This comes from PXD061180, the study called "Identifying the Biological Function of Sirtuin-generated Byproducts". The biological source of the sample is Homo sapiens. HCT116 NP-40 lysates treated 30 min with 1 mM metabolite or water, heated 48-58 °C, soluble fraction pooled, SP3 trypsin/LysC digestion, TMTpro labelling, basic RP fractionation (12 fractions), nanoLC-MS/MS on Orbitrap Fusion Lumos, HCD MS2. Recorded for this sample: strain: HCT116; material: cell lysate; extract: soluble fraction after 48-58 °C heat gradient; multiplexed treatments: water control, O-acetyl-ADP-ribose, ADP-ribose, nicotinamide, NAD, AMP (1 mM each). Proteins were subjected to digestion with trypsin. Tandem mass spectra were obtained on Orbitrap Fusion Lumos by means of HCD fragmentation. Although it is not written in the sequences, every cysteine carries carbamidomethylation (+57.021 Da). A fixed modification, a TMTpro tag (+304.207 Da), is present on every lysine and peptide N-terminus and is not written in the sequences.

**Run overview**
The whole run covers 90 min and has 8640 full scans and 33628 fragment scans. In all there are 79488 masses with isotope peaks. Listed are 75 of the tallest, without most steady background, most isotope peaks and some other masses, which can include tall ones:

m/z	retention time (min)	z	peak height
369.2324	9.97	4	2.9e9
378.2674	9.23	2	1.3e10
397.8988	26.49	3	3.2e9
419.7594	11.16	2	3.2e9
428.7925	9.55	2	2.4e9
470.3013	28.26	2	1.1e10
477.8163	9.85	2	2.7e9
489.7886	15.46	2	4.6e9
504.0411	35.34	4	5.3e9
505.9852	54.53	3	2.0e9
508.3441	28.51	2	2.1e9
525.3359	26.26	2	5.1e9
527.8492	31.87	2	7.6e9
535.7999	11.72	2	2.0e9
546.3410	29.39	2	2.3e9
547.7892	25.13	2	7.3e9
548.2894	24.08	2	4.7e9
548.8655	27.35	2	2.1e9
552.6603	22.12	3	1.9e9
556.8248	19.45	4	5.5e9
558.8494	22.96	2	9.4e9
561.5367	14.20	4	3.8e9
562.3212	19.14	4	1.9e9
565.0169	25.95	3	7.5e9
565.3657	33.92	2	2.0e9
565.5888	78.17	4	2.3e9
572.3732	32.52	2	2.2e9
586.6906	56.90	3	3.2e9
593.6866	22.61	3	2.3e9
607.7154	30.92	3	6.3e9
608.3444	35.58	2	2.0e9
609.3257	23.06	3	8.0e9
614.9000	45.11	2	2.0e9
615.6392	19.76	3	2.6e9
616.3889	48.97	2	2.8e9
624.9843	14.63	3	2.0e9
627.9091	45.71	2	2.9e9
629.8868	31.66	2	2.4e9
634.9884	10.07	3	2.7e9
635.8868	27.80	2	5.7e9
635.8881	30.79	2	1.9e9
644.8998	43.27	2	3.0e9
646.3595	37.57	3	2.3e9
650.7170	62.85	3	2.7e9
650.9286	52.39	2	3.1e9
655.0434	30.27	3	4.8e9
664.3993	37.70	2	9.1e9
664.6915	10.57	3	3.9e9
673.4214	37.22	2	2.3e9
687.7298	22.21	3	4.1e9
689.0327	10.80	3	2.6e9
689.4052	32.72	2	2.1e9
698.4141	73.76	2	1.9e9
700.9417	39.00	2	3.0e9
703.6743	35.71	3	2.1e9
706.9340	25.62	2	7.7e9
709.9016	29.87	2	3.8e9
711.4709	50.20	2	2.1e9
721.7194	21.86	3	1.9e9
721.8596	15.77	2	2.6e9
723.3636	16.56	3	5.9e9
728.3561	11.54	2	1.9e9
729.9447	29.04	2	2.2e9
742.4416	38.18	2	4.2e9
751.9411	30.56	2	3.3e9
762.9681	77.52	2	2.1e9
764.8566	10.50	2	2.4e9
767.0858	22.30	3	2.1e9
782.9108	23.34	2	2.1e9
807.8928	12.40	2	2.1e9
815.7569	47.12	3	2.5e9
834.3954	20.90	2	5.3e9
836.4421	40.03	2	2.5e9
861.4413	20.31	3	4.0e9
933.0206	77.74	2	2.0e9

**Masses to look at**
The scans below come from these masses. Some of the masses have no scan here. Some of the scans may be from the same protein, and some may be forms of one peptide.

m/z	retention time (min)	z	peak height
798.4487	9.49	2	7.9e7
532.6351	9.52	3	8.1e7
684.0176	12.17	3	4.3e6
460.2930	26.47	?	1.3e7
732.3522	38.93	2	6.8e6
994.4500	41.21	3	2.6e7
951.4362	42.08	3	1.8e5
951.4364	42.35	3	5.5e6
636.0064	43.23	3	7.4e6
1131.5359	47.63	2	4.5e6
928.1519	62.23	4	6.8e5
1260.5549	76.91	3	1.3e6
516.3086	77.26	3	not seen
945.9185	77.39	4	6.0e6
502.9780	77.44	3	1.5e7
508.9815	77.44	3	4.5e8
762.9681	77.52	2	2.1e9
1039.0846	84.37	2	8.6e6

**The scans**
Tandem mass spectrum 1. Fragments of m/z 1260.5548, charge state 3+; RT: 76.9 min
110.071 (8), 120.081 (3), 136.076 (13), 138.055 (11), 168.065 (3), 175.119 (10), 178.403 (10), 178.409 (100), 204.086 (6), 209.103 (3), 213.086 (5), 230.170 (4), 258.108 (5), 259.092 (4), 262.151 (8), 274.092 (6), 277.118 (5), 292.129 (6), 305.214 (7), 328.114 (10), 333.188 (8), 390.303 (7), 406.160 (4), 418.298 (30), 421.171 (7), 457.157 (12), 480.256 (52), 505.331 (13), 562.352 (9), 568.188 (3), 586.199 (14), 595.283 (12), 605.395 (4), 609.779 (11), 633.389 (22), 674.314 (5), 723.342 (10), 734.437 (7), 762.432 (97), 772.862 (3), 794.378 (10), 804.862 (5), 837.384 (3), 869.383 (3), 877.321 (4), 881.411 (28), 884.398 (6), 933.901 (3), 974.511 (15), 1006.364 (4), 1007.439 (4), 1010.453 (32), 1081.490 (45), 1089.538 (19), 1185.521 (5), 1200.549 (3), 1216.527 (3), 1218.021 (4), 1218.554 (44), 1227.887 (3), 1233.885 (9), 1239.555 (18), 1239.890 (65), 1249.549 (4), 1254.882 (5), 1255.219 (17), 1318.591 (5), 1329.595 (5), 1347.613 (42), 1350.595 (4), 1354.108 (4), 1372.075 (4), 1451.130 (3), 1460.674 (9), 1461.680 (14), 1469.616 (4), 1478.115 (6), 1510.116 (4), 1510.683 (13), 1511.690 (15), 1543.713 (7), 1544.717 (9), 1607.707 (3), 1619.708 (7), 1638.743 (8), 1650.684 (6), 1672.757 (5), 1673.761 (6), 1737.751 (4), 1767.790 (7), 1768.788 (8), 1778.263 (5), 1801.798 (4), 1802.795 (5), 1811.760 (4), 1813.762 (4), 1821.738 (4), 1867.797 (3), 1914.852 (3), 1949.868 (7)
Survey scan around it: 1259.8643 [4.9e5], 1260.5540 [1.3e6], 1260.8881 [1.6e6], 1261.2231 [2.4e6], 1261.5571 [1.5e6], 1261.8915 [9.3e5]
Identified fragments:
- b5, 762.432
- y4, 480.256
- y10, 1081.490
- y11, 1218.554
- b10, 1347.613
- y9, 1010.453
- b1, 418.298
- y8, 881.411
- b4, 633.389
- b8, 1089.538
- parent-NH3+++ isotope, 1255.219
- b7, 974.511
- b11 isotope, 1511.690
- int(PDDEE), 586.199
- y13 isotope, 1461.680
- b2, 505.331
- b11, 1510.683
- imm(Y), 136.076
- y5, 595.283
- int(EPDD), 457.157
- y11++, 609.779
- y7, 794.378
- y1, 175.119
- y6, 723.342
- int(PDD), 328.114
- y13, 1460.674
- y14-CH4SO isotope, 1544.717
- b3, 562.352
- imm(H), 110.071
- b13 isotope, 1768.788
- b12, 1638.743
- y3, 333.188
- y2, 262.151
- a1, 390.303
- a5, 734.437
- int(EYQ), 421.171
- cleaved tag, 305.214
- b13, 1767.790
- y14-CH4SO, 1543.713
- y15-CH4SO isotope, 1673.761
- int(YQ), 292.129
- y15-CH4SO, 1672.757
- y16-CH4SO isotope, 1802.795
- int(EF), 277.118
- parent-NH3+++, 1254.882
- int(QE), 258.108
- int(PD), 213.086
- int(EFE), 406.160
- a4, 605.395
- y16-CH4SO, 1801.798
- int(EE), 259.092
- imm(F), 120.081
- int(HA), 209.103
- b14, 1914.852
- y14, 1607.707
Best match: LSGAEPDDEEYQEFEEM(+15.99)LEHAESAQDFASR, near certain

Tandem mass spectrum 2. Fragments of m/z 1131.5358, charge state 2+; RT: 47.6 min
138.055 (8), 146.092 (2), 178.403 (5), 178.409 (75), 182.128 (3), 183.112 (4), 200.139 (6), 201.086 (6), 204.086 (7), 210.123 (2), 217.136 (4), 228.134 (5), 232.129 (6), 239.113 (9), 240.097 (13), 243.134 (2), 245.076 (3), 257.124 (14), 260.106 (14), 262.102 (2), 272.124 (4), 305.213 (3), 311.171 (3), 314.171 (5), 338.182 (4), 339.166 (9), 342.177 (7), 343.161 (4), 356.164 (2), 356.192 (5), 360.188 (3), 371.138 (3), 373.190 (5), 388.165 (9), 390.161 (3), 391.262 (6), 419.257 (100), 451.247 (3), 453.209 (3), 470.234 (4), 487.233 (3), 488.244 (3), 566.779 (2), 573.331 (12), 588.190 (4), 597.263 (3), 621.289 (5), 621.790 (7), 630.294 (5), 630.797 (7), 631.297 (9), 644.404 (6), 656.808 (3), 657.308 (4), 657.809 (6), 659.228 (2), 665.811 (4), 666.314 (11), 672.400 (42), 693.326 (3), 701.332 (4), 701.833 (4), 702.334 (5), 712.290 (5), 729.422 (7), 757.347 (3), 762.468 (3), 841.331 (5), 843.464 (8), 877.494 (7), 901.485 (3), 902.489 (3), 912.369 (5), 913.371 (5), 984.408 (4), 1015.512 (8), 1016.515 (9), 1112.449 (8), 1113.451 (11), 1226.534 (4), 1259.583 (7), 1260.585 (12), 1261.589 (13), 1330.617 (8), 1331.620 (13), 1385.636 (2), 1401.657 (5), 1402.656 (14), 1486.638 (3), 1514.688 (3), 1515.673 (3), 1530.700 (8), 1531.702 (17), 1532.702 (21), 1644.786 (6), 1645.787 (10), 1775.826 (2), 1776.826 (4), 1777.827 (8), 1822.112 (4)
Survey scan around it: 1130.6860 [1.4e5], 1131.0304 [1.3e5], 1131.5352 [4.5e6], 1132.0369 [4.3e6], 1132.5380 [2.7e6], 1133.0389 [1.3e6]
Identified fragments:
- b1, 419.257
- b4, 672.400
- b11 isotope, 1331.620
- b3, 573.331
- int(MQQ), 388.165
- b8 isotope, 1016.515
- b6, 843.464
- b13, 1530.700
- b11, 1330.617
- b8, 1015.512
- b10, 1259.583
- y3-H2O, 342.177
- b5, 729.422
- a4, 644.404
- a1, 391.262
- y2, 232.129
- int(AEL), 314.171
- b12, 1401.657
- int(LMQ), 373.190
- int(QQV), 356.192
- y3-NH3, 343.161
- y4-H2O, 470.234
- int(EAA), 272.124
- cleaved tag, 305.213
- y3, 360.188
- int(PGVG), 311.171
- y4, 488.244
- int(MQQV), 487.233
Best match: NPGVGNGDDEAAELMQQVN, near certain

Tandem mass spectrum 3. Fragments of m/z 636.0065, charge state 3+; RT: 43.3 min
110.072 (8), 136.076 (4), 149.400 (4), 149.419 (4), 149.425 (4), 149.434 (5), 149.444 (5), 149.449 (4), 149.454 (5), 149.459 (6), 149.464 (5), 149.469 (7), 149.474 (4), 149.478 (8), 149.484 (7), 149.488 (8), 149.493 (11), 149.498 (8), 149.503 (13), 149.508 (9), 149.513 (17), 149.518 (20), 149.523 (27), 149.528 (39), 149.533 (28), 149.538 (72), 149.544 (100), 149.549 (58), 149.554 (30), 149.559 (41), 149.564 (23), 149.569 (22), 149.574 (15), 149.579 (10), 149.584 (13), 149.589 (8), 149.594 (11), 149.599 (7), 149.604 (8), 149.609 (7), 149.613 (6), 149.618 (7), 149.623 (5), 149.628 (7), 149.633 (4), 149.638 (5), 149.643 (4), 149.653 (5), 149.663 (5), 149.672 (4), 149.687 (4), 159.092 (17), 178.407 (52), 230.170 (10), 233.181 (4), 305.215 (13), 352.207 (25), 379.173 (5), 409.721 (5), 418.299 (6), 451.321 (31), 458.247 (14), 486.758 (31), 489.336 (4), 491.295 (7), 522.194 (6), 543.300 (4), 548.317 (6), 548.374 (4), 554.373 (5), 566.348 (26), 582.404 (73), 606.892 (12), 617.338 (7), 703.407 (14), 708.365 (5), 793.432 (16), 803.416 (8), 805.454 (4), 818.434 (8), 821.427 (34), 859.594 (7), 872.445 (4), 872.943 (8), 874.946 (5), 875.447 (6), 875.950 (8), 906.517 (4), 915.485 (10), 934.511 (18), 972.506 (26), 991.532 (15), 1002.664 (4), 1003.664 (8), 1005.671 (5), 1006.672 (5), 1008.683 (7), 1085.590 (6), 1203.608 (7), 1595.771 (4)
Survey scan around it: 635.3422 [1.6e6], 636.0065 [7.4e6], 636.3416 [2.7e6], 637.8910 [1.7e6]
Identified fragments:
- b4, 821.427
- y6++, 486.758
- y1, 451.321
- y6, 972.506
- y2, 566.348
- y3++, 352.207
- b5, 934.511
- imm(W), 159.092
- a4, 793.432
- b6, 991.532
- y5++, 458.247
- y3, 703.407
- cleaved tag, 305.215
- y5, 915.485
- b4-H2O, 803.416
- y4, 818.434
- imm(H), 110.072
- b1, 491.295
- b3-H2O, 617.338
- b8, 1203.608
- y7, 1085.590
- b2, 548.317
- y4++, 409.721
- y10++, 708.365
- y7++, 543.300
- a5, 906.517
Best match: WGSWIGPDHDK, near certain

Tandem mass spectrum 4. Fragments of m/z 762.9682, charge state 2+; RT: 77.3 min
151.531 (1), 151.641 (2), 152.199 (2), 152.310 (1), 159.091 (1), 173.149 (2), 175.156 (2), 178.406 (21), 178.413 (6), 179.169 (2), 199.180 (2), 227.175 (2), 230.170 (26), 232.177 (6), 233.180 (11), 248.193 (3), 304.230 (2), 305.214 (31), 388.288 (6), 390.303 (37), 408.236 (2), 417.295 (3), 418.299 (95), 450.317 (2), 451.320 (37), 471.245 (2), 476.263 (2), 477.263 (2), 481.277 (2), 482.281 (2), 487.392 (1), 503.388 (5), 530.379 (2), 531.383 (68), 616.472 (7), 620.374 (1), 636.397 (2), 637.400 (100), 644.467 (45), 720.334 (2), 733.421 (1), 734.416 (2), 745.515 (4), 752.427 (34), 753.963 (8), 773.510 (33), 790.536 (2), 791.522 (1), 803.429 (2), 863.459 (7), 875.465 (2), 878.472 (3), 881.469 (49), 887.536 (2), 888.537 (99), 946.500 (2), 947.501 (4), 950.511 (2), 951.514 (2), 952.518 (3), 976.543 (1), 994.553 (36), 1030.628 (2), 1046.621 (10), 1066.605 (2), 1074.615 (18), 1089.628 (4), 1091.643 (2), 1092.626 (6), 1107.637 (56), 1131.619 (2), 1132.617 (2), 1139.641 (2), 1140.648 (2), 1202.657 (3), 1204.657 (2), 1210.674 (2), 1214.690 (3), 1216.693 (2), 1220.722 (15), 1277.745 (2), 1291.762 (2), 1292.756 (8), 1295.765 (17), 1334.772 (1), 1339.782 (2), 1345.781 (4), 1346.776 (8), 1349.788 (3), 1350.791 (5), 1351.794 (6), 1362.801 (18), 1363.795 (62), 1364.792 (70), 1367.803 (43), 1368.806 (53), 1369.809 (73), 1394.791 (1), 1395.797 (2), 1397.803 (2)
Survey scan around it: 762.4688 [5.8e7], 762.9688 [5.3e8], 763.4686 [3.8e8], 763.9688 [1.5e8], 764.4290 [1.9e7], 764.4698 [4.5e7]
Identified fragments:
- y2, 637.400
- b5, 888.537
- b1, 418.299
- b2, 531.383
- y6, 1107.637
- y4, 881.469
- b3, 644.467
- y1, 451.320
- a1, 390.303
- y5, 994.553
- y3, 752.427
- b4, 773.510
- cleaved tag, 305.214
- b6, 1074.615
- a6, 1046.621
- parent-H2O++, 753.963
- a3, 616.472
- y4-H2O, 863.459
- a2, 503.388
- y6-H2O, 1089.628
- a4, 745.515
- int(LI-CO), 199.180
- int(LI), 227.175
- int(LIED), 471.245
- y3-H2O, 734.416
- imm(W), 159.091
- y5-H2O, 976.543
- y2-NH3, 620.374
Best match: ILIEDWK, near certain

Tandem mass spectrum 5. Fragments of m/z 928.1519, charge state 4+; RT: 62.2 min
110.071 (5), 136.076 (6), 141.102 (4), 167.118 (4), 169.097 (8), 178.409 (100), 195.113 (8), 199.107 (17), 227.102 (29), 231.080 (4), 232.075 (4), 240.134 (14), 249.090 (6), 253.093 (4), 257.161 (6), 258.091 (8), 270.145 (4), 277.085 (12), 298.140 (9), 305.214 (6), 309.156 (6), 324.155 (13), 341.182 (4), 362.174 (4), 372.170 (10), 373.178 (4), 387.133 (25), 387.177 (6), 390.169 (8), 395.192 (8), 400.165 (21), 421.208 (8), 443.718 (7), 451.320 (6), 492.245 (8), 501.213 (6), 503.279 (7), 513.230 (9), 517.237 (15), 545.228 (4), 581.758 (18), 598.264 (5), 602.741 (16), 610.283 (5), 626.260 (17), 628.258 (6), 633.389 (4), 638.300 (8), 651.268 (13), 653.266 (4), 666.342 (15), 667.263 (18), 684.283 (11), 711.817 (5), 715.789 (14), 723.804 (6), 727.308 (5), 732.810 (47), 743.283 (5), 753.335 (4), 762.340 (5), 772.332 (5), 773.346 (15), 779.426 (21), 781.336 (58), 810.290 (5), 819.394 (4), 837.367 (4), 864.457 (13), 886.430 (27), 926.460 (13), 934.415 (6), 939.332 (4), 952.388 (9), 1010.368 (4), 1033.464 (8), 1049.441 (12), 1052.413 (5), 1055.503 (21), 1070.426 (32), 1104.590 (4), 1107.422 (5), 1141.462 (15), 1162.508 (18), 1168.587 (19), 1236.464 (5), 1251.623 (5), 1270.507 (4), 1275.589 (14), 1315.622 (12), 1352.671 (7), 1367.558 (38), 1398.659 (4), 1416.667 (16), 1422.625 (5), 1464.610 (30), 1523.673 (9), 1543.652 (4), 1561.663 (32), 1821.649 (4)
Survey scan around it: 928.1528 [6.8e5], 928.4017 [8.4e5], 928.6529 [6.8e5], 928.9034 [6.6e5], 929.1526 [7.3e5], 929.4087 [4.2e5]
Identified fragments:
- y14++, 781.336
- y13++, 732.810
- y12, 1367.558
- y14, 1561.663
- y9, 1070.426
- y13, 1464.610
- int(CPE), 387.133
- int(PAAC), 400.165
- b6, 1162.508
- int(PAACPE), 626.260
- y10, 1141.462
- b7, 1275.589
- int(PAA), 240.134
- int(PEP), 324.155
- y12++, 684.283
- b9, 1523.673
- int(PEA), 298.140
- y4, 513.230
- b5, 1033.464
- int(PPEA), 395.192
- int(ELM(+15.99)), 390.169
- int(PEPP), 421.208
- int(PPPEA), 492.245
- y5, 628.258
- imm(Y), 136.076
- cleaved tag, 305.214
- y13-H2O++, 723.804
- b8, 1422.625
- y14-H2O++, 772.332
- y6, 743.283
- imm(H), 110.071
- y9-H2O, 1052.413
- y11, 1270.507
- int(TPAA), 341.182
- int(LM(+15.99)T), 362.174
- int(TPA), 270.145
- y14-H2O, 1543.652
Best match: CEYLM(+31.99)ELM(+15.99)TPAACPEPPPEAPTEDDHDEL, very likely

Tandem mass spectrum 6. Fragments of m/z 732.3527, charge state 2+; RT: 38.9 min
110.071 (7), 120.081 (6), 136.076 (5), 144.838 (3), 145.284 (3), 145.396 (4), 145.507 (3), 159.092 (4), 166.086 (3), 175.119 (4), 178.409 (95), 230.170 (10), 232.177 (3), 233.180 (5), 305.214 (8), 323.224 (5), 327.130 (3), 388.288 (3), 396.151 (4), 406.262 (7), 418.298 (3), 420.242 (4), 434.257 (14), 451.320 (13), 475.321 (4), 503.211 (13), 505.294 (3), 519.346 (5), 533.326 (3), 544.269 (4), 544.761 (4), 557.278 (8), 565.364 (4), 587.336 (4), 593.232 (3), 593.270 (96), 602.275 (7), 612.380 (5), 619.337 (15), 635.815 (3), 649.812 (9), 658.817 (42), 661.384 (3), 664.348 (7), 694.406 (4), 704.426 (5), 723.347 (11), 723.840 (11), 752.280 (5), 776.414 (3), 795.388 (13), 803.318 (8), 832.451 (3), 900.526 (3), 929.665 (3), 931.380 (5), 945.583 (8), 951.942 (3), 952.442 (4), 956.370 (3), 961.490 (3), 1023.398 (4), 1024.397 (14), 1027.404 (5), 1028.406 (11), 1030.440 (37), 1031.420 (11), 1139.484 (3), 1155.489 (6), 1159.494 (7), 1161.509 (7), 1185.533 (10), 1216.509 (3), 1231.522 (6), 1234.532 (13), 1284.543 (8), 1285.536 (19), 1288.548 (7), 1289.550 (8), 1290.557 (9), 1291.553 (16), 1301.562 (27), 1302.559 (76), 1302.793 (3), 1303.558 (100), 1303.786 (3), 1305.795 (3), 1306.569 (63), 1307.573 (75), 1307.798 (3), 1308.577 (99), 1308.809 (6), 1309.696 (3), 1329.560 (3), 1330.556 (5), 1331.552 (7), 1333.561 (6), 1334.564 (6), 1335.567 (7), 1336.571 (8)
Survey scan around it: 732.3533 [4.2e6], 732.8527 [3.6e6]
Identified fragments: nothing assigned
Best match: no confident match

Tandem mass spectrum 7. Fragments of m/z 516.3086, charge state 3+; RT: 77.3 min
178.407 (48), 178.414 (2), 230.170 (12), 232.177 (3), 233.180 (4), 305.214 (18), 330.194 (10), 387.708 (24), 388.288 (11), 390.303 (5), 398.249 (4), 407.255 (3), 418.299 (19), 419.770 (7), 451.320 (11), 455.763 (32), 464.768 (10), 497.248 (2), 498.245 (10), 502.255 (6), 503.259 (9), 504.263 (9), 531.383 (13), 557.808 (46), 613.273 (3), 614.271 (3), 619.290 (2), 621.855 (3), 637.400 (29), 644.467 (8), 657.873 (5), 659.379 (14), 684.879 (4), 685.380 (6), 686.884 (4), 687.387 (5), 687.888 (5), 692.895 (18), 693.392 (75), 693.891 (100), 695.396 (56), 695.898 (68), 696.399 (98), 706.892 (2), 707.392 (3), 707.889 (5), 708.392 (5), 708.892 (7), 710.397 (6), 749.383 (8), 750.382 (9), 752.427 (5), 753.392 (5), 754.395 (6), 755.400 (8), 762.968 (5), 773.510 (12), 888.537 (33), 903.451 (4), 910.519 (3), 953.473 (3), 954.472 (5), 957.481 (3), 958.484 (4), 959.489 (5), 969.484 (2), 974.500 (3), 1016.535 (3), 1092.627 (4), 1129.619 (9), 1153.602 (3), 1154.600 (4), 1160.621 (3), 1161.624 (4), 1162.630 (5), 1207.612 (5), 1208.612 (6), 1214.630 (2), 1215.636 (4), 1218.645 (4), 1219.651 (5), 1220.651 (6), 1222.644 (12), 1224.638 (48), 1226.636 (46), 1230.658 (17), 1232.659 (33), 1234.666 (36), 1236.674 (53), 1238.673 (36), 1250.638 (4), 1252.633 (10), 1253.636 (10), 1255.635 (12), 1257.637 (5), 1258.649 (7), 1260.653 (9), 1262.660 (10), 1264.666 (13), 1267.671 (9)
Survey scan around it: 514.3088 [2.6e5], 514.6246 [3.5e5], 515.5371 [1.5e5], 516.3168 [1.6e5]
Identified fragments:
- y2, 637.400
- y3++, 387.708
- b1, 418.299
- cleaved tag, 305.214
- b2, 531.383
- b4, 773.510
- y1, 451.320
- y6, 1129.619
- b3, 644.467
- a1, 390.303
- y4, 903.451
- y5, 1016.535
- b5, 910.519
Best match: ILIEDWK with a sodium ion in place of a proton (+21.982 Da) (unlocalised), toss-up

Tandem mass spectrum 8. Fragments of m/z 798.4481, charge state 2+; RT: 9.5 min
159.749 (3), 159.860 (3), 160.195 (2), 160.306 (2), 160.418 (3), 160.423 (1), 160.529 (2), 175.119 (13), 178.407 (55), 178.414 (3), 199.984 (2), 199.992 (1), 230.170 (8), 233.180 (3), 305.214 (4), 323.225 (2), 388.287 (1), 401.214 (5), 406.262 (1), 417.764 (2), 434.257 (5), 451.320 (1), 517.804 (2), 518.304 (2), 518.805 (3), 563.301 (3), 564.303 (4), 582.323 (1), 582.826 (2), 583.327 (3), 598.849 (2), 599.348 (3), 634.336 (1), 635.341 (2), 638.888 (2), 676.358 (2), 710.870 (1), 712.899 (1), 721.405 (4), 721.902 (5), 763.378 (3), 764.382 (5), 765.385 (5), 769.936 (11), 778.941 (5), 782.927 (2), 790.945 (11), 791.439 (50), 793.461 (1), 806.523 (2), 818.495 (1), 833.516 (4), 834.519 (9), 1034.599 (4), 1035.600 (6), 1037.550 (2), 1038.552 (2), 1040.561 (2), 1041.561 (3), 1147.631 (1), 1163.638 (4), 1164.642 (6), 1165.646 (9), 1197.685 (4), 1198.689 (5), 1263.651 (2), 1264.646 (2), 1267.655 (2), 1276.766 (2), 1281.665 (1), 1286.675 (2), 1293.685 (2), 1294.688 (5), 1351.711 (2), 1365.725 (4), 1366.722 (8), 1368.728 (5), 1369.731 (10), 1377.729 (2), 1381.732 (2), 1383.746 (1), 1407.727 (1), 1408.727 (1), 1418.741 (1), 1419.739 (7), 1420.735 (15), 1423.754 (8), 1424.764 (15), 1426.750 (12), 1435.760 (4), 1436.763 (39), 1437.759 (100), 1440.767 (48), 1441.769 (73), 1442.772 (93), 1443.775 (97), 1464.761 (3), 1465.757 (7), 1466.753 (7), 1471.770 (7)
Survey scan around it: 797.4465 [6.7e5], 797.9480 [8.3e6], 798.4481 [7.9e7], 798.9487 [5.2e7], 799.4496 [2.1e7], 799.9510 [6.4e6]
Identified fragments:
- y1, 175.119
- y3, 401.214
- b1, 434.257
- y4, 833.516
- cleaved tag, 305.214
- b2, 563.301
- b4, 763.378
- a1, 406.262
- b3, 634.336
Best match: EEAEKPER, very likely

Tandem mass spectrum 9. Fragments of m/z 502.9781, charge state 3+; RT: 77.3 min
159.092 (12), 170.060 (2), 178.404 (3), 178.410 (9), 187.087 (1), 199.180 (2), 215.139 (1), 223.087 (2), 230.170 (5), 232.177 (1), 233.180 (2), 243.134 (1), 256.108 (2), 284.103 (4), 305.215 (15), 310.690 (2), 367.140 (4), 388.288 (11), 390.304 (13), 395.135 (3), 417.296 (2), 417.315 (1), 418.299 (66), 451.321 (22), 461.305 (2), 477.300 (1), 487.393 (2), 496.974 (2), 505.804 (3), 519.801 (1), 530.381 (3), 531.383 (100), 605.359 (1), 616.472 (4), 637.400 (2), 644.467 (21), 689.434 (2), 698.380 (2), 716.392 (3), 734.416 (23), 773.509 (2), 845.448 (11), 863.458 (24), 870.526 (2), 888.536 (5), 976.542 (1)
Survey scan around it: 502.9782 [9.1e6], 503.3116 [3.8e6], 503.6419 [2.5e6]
Against scan 4, this peptide measures about 18.01 Da lighter. The peaks in common include that scan's b1, b2, b3, b4, y1 and y2. Shifted by that mass: that scan's b5 to 870.526, y3 to 734.416, y4 to 863.458, y5 to 976.542.
Identified fragments:
- b2, 531.383
- b1, 418.299
- y4, 863.458
- y3, 734.416
- y1, 451.321
- b3, 644.467
- cleaved tag, 305.215
- a1, 390.304
- imm(W), 159.092
- y4-H2O, 845.448
- int(D(-18.01)W), 284.103
- a3, 616.472
- b4, 773.509
- y2-NH3++, 310.690
- parent-H2O+++, 496.974
- y2, 637.400
- int(D(-18.01)W-CO), 256.108
- b5, 870.526
- y5, 976.542
- int(IE), 243.134
- int(IE-CO), 215.139
Best match: ILIED(-18.01)WK, very likely

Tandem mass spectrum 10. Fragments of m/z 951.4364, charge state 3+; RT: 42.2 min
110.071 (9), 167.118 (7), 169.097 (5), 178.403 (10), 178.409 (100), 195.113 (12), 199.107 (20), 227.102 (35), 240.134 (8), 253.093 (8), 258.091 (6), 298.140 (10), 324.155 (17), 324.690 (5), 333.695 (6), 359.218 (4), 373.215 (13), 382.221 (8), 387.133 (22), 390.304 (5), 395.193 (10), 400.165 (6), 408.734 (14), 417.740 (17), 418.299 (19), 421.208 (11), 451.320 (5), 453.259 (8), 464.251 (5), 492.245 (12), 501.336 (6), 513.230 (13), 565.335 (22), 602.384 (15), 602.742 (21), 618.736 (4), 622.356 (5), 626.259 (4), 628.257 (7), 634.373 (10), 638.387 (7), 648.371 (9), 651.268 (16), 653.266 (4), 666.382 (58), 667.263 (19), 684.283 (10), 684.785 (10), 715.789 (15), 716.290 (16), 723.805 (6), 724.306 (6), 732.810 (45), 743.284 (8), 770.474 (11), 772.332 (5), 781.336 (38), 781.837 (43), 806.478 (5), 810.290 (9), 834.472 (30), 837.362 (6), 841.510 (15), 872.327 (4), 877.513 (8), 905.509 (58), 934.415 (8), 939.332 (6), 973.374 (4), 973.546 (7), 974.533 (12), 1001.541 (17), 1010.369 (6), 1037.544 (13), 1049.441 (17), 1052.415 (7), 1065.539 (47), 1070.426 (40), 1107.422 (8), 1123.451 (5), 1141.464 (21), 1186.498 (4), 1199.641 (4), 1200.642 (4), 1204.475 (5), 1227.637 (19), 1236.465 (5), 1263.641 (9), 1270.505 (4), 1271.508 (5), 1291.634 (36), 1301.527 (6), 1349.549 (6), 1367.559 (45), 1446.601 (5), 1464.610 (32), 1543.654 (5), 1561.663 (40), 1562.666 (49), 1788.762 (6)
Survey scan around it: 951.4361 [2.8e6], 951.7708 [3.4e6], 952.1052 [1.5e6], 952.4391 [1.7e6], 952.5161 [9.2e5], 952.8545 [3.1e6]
Against scan 5, the neutral mass is about 857.29 Da lighter. Shared peaks include that scan's y10, y11, y12, y12++, y13, y13++, y14 and y14++. Shifted by that mass: that scan's b7 to 418.299 (b1 here), b8 to 565.335 (b2 here), b9 to 666.382 (b3 here).
Identified fragments:
- b3, 666.382
- b6, 905.509
- y14 isotope, 1562.666
- b7, 1065.539
- y12, 1367.559
- y13++, 732.810
- y14++ isotope, 781.837
- y9, 1070.426
- y14, 1561.663
- y14++, 781.336
- b9, 1291.634
- int(PE), 227.102
- y13, 1464.610
- b5, 834.472
- int(CPE), 387.133
- b2, 565.335
- y10, 1141.464
- int(TP), 199.107
- b1, 418.299
- b9-CH4SO, 1227.637
- int(PEP), 324.155
- b7-CH4SO, 1001.541
- b6-CH4SO, 841.510
- b3-CH4SO, 602.384
- a7, 1037.544
- y4, 513.230
- int(PPPEA), 492.245
- int(PP), 195.113
- b5-CH4SO, 770.474
- int(PEPP), 421.208
- int(PPEA), 395.193
- int(PEA), 298.140
- y12++ isotope, 684.785
- y12++, 684.283
- b3-H2O, 648.371
- imm(H), 110.071
- a9, 1263.641
- int(DH), 253.093
- a6, 877.513
- int(PAA), 240.134
- y6, 743.284
- int(PP-CO), 167.118
- y9-H2O, 1052.415
- y5, 628.257
- a3, 638.387
- y13-H2O++ isotope, 724.306
- int(PAAC), 400.165
- b2-CH4SO, 501.336
- int(CP), 258.091
- y13-H2O++, 723.805
- y12-H2O, 1349.549
- int(PA), 169.097
- y14-H2O++, 772.332
- y13-H2O, 1446.601
- y11 isotope, 1271.508
- y14-H2O, 1543.654
- a1, 390.304
- a5, 806.478
- y10-H2O, 1123.451
- int(PAACPE), 626.259
- y11, 1270.505
- y7, 872.327
- y8, 973.374
Best match: LM(+15.99)TPAACPEPPPEAPTEDDHDEL, near certain

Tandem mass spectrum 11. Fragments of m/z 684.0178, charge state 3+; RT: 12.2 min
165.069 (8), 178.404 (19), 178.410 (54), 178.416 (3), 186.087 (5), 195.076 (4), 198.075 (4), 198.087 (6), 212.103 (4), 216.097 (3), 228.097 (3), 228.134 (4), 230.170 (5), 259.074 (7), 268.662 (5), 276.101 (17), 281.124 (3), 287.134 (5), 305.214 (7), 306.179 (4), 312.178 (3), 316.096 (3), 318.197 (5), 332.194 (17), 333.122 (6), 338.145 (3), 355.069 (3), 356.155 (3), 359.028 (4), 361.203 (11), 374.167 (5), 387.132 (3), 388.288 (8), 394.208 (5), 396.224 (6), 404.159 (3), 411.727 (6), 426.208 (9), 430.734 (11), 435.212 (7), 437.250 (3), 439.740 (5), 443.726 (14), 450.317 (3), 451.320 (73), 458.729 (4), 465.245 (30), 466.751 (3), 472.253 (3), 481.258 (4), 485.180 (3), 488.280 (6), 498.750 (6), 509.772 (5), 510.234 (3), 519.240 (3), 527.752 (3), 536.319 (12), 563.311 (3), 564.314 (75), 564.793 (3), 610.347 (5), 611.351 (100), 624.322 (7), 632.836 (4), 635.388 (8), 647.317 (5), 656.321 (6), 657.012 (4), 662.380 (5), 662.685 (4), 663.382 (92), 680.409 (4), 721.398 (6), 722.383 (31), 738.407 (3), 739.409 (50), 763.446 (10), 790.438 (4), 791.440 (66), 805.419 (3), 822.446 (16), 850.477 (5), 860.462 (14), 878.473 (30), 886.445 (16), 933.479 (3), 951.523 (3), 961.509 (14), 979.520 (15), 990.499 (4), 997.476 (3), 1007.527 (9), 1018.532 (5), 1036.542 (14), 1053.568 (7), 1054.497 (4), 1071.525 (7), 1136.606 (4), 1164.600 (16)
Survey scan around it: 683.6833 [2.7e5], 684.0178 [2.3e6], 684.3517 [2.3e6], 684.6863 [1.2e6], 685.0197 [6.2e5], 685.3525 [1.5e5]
Identified fragments:
- y2, 611.351
- b3, 663.382
- b2, 564.314
- y1, 451.320
- b4, 791.440
- y3, 739.409
- y3-NH3, 722.383
- b1, 465.245
- b5, 878.473
- int(QM(+15.99)), 276.101
- b8, 1164.600
- y4, 886.445
- y4-CH4SO, 822.446
- b6, 979.520
- y4++, 443.726
- b7, 1036.542
- b6-H2O, 961.509
- b5-H2O, 860.462
- a2, 536.319
- a4, 763.446
- y6-CH4SO, 1007.527
- a3, 635.388
- cleaved tag, 305.214
- y4-NH3++, 435.212
- y6, 1071.525
- int(QS-H2O), 198.087
- y3-H2O, 721.398
- y4-CH4SO++, 411.727
- int(GQM(+15.99)), 333.122
- int(QSTG), 374.167
- int(GQ), 186.087
- int(TGQ), 287.134
- b7-H2O, 1018.532
- a5, 850.477
- parent-CH4SO+++, 662.685
- int(VQ), 228.134
- y2++, 306.179
- a8, 1136.606
- y6-NH3, 1054.497
- y6-NH3++, 527.752
- a6, 951.523
- int(QM(+15.99)Q), 404.159
- a1, 437.250
- int(QS), 216.097
- y5-NH3, 997.476
Best match: CVVQSTGQM(+15.99)QCK, near certain

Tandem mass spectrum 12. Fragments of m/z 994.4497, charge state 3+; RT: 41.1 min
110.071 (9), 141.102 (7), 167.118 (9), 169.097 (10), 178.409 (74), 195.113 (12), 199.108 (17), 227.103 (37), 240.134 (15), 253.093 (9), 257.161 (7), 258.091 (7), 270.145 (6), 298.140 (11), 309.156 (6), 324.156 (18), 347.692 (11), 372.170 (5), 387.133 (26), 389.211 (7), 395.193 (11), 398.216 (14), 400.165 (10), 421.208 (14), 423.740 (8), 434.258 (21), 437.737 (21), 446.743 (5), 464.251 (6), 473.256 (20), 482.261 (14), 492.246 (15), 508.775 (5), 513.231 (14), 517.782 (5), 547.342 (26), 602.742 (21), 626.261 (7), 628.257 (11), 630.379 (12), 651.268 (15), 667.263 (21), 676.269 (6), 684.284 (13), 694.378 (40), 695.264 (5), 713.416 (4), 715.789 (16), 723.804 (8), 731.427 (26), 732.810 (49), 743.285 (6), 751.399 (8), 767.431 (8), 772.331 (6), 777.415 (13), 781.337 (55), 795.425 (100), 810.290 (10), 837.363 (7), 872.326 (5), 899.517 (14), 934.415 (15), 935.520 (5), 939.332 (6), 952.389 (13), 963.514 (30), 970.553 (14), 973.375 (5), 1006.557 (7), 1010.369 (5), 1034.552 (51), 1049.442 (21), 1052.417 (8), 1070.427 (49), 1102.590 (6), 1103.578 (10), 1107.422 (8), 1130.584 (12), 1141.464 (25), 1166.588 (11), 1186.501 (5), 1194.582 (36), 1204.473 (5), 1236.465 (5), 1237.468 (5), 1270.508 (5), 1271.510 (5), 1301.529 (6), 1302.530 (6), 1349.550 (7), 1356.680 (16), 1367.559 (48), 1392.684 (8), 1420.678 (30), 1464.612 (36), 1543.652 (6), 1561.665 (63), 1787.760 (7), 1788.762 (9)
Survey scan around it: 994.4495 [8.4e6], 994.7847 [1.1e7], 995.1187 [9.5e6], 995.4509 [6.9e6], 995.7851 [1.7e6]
Against scan 10, this peptide measures about 129.04 Da heavier. Shared peaks include scan 10's y10, y11, y12, y12++, y13, y13++, y14 and y14++. Moved by the same mass: that scan's b1 to 547.342 (b2 here), b2 to 694.378 (b3 here), b3 to 795.425 (b4 here), b5 to 963.514 (b6 here), b6 to 1034.552 (b7 here).
Identified fragments:
- b4, 795.425
- y14, 1561.665
- y14++, 781.337
- b7, 1034.552
- y9, 1070.427
- y13++, 732.810
- y12, 1367.559
- b3, 694.378
- int(PE), 227.103
- b8, 1194.582
- y13, 1464.612
- b10, 1420.678
- b6, 963.514
- b2, 547.342
- int(CPE), 387.133
- b4-CH4SO, 731.427
- y10, 1141.464
- b1, 434.258
- int(PEP), 324.156
- int(TP), 199.108
- b10-CH4SO, 1356.680
- int(PPPEA), 492.246
- int(PAA), 240.134
- y4, 513.231
- b7-CH4SO, 970.553
- int(PEPP), 421.208
- b6-CH4SO, 899.517
- b4-H2O, 777.415
- y12++, 684.284
- int(PP), 195.113
- b3-CH4SO, 630.379
- b8-CH4SO, 1130.584
- a8, 1166.588
- int(PPEA), 395.193
- int(PEA), 298.140
- y5, 628.257
- int(PAAC), 400.165
- int(PA), 169.097
- y16 isotope, 1788.762
- imm(H), 110.071
- int(DH), 253.093
- int(PP-CO), 167.118
- y13-H2O++, 723.804
- a10, 1392.684
- a4, 767.431
- y9-H2O, 1052.417
- int(PAACPE), 626.261
- y16, 1787.760
- int(PA-CO), 141.102
- a7, 1006.557
- y12-H2O, 1349.550
- int(CP), 258.091
- y14-H2O++, 772.331
- y6, 743.285
- y14-H2O, 1543.652
- int(TPA), 270.145
- int(PTEDDH), 695.264
- y11 isotope, 1271.510
- y8, 973.375
- y7, 872.326
- y11, 1270.508
- a6, 935.520
Best match: ELM(+15.99)TPAACPEPPPEAPTEDDHDEL, near certain

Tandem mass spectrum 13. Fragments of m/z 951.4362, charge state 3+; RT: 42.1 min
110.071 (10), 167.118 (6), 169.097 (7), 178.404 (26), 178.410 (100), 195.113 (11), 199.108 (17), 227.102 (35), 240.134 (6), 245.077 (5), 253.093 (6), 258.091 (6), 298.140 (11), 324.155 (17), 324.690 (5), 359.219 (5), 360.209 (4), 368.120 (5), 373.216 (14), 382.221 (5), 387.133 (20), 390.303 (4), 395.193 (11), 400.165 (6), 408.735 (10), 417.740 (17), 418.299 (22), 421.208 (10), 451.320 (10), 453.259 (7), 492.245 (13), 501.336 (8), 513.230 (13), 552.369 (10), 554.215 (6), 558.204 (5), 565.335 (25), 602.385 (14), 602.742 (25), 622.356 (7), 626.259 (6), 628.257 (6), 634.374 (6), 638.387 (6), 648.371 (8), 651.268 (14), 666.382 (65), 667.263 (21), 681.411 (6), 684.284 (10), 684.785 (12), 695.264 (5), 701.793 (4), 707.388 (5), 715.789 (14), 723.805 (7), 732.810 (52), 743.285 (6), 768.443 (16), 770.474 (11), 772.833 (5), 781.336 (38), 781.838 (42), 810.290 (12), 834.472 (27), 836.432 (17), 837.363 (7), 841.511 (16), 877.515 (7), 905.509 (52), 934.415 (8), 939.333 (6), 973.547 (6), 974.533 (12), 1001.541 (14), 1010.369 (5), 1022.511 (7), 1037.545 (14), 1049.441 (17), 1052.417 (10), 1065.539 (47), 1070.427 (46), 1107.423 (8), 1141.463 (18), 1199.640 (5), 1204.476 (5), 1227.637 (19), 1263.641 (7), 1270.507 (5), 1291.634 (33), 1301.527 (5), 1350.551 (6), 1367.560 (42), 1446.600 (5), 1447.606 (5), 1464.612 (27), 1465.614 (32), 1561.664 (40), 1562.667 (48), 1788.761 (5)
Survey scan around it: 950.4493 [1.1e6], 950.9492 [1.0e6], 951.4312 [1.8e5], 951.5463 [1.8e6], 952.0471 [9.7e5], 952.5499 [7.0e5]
The same precursor as scan 10 and at about the same time. Shared peaks include scan 10's y10, y11, y12, y12++, y13, y13++, y14 and y14++.
Identified fragments:
- b3, 666.382
- b6, 905.509
- y13++, 732.810
- y14 isotope, 1562.667
- b7, 1065.539
- y9, 1070.427
- y12, 1367.560
- y14++ isotope, 781.838
- y14, 1561.664
- y14++, 781.336
- int(PE), 227.102
- b9, 1291.634
- y13 isotope, 1465.614
- y13, 1464.612
- b5, 834.472
- b2, 565.335
- b1, 418.299
- int(CPE), 387.133
- b9-CH4SO, 1227.637
- y10, 1141.463
- int(PEP), 324.155
- int(TP), 199.108
- b6-CH4SO, 841.511
- b7-CH4SO, 1001.541
- b3-CH4SO, 602.385
- a7, 1037.545
- y4, 513.230
- int(PPPEA), 492.245
- y12++ isotope, 684.785
- int(PEA), 298.140
- int(PPEA), 395.193
- int(PP), 195.113
- b5-CH4SO, 770.474
- int(PEPP), 421.208
- imm(H), 110.071
- y9-H2O, 1052.417
- y12++, 684.284
- b2-CH4SO, 501.336
- b3-H2O, 648.371
- a6, 877.515
- y13-H2O++, 723.805
- a9, 1263.641
- int(PA), 169.097
- int(PP-CO), 167.118
- int(PAACPE), 626.259
- y6, 743.285
- int(PAA), 240.134
- int(PAAC), 400.165
- int(CP), 258.091
- int(DH), 253.093
- y5, 628.257
- a3, 638.387
- int(DDH), 368.120
- y11, 1270.507
- int(ED), 245.077
- int(PTEDD), 558.204
- int(PTEDDH), 695.264
- y13-H2O isotope, 1447.606
- y13-H2O, 1446.600
- a1, 390.303
Best match: LM(+15.99)TPAACPEPPPEAPTEDDHDEL, near certain

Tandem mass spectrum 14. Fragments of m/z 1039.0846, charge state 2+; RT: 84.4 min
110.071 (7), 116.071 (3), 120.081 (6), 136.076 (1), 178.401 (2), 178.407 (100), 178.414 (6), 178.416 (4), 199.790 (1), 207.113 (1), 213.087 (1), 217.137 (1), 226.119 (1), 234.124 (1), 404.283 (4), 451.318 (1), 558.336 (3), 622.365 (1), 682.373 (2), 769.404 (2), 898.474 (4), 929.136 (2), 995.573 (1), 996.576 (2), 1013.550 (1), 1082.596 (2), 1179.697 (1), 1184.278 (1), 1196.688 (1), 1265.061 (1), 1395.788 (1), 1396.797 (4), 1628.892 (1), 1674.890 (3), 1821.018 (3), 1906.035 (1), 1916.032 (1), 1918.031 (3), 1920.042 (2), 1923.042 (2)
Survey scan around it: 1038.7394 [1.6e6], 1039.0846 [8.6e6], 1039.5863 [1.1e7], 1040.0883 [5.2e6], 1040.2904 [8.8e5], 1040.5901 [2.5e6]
Identified fragments:
- b1, 404.283
- y8, 898.474
- y5, 558.336
- b3, 682.373
- y10, 1082.596
- b4, 769.404
- b8, 1179.697
- imm(Y), 136.076
- y13, 1395.788
- b6, 995.573
Best match: VYDSLLALPQDLQAAR, very likely

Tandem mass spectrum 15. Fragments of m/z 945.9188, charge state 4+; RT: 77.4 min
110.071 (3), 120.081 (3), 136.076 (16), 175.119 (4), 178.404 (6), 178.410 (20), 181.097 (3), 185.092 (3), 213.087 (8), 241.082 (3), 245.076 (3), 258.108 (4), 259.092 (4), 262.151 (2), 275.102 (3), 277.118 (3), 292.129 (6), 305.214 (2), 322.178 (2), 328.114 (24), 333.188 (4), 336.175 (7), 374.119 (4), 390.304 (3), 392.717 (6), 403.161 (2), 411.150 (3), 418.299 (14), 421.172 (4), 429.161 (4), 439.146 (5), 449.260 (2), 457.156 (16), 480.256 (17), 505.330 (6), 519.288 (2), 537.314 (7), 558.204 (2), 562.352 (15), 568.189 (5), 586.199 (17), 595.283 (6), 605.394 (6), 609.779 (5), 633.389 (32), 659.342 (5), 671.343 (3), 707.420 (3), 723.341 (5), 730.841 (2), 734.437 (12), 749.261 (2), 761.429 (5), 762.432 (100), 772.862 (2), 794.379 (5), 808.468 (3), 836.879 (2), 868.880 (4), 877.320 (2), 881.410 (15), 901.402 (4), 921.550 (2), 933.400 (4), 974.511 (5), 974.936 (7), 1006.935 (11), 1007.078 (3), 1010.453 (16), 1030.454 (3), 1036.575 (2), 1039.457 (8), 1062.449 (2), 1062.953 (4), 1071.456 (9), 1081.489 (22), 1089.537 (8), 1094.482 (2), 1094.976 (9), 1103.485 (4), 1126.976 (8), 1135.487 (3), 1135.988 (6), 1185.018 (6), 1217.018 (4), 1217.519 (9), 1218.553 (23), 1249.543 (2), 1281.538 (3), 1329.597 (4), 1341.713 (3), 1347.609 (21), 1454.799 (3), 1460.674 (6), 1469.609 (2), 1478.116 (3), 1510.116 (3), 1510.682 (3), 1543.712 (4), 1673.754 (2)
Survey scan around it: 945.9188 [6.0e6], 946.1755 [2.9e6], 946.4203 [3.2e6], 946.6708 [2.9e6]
Identified fragments:
- b5, 762.432
- b4, 633.389
- int(PDD), 328.114
- y11, 1218.553
- y10, 1081.489
- y4, 480.256
- int(PDDEE), 586.199
- int(EPDD), 457.156
- imm(Y), 136.076
- y9, 1010.453
- y8, 881.410
- b3, 562.352
- b1, 418.299
- a5, 734.437
- y17++, 1006.935
- y18++, 1071.456
- y20++ isotope, 1217.519
- int(PD), 213.087
- b8, 1089.537
- y18-CH4SO++, 1039.457
- y19-NH3++, 1126.976
- y17-CH4SO++, 974.936
- y19++ isotope, 1135.988
- y20-CH4SO++, 1185.018
- a4, 605.394
- y5, 595.283
- b2, 505.330
- int(YQ), 292.129
- y13, 1460.674
- b7, 974.511
- y6, 723.341
- y7, 794.379
- y11++, 609.779
- y20++, 1217.018
- y1, 175.119
- y19-CH4SO++, 1103.485
- y16++, 933.400
- y18-NH3++, 1062.953
- int(EE), 259.092
- int(DEE), 374.119
- y15++, 868.880
- y16-CH4SO++, 901.402
- int(EYQ), 421.172
- y14-CH4SO, 1543.712
- int(QE), 258.108
- y3, 333.188
- b11, 1510.682
- int(EE-H2O), 241.082
- y19++, 1135.487
- int(DE), 245.076
- int(EF), 277.118
- a1, 390.304
- imm(H), 110.071
- y21++, 1281.538
- imm(F), 120.081
- int(PD-CO), 185.092
- y13++, 730.841
- int(PDDEEY), 749.261
- y18-H2O++, 1062.449
- y2, 262.151
- int(EYQ-H2O), 403.161
- y15-CH4SO++, 836.879
- y21-CH4SO++, 1249.543
- cleaved tag, 305.214
Best match: LSGAEPDDEEYQEFEEM(+15.99)LEHAESAQDFASR isolated at M+1, near certain

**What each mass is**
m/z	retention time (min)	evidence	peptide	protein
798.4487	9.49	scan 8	EEAEKPER	PRKCSH
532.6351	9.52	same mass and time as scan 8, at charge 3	EEAEKPER	PRKCSH
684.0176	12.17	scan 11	CVVQSTGQM(+15.99)QCK	CLDN3 (or a close relative)
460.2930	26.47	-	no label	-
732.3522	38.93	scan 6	no label	-
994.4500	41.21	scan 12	ELM(+15.99)TPAACPEPPPEAPTEDDHDEL	PRKCSH
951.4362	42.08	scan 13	LM(+15.99)TPAACPEPPPEAPTEDDHDEL	PRKCSH
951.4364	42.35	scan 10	LM(+15.99)TPAACPEPPPEAPTEDDHDEL	PRKCSH
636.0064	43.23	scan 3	WGSWIGPDHDK	PRKCSH
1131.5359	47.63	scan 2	NPGVGNGDDEAAELMQQVN	MAPRE1
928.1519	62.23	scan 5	CEYLM(+31.99)ELM(+15.99)TPAACPEPPPEAPTEDDHDEL	PRKCSH
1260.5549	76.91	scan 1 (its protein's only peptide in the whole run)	LSGAEPDDEEYQEFEEM(+15.99)LEHAESAQDFASR	VMP1 (rests on one peptide)
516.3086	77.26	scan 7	ILIEDWK with a sodium ion in place of a proton (+21.982 Da) (unlocalised) (only a guess)	PRKCSH, if the peptide is right
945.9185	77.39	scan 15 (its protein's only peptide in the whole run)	LSGAEPDDEEYQEFEEM(+15.99)LEHAESAQDFASR isolated at M+1	VMP1 (rests on one peptide)
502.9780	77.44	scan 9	ILIED(-18.01)WK	PRKCSH
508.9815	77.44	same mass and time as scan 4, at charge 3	ILIEDWK	PRKCSH
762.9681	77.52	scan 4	ILIEDWK	PRKCSH
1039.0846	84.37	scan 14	VYDSLLALPQDLQAAR	CLDN3 (or a close relative)

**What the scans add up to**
- Scans 3, 4, 5, 8, 9, 10, 12 and 13: 6 peptides of Glucosidase 2 subunit beta (PRKCSH, P14314). These scans cover residues 143-149, 181-188, 449-459 and 500-528 of its 528 residues. Scan 7 may belong here too.
- Scans 11 and 14: 2 peptides of Claudin-3 (CLDN3, O15551). These scans cover residues 53-80 of its 220 residues. Each could also come from a close relative.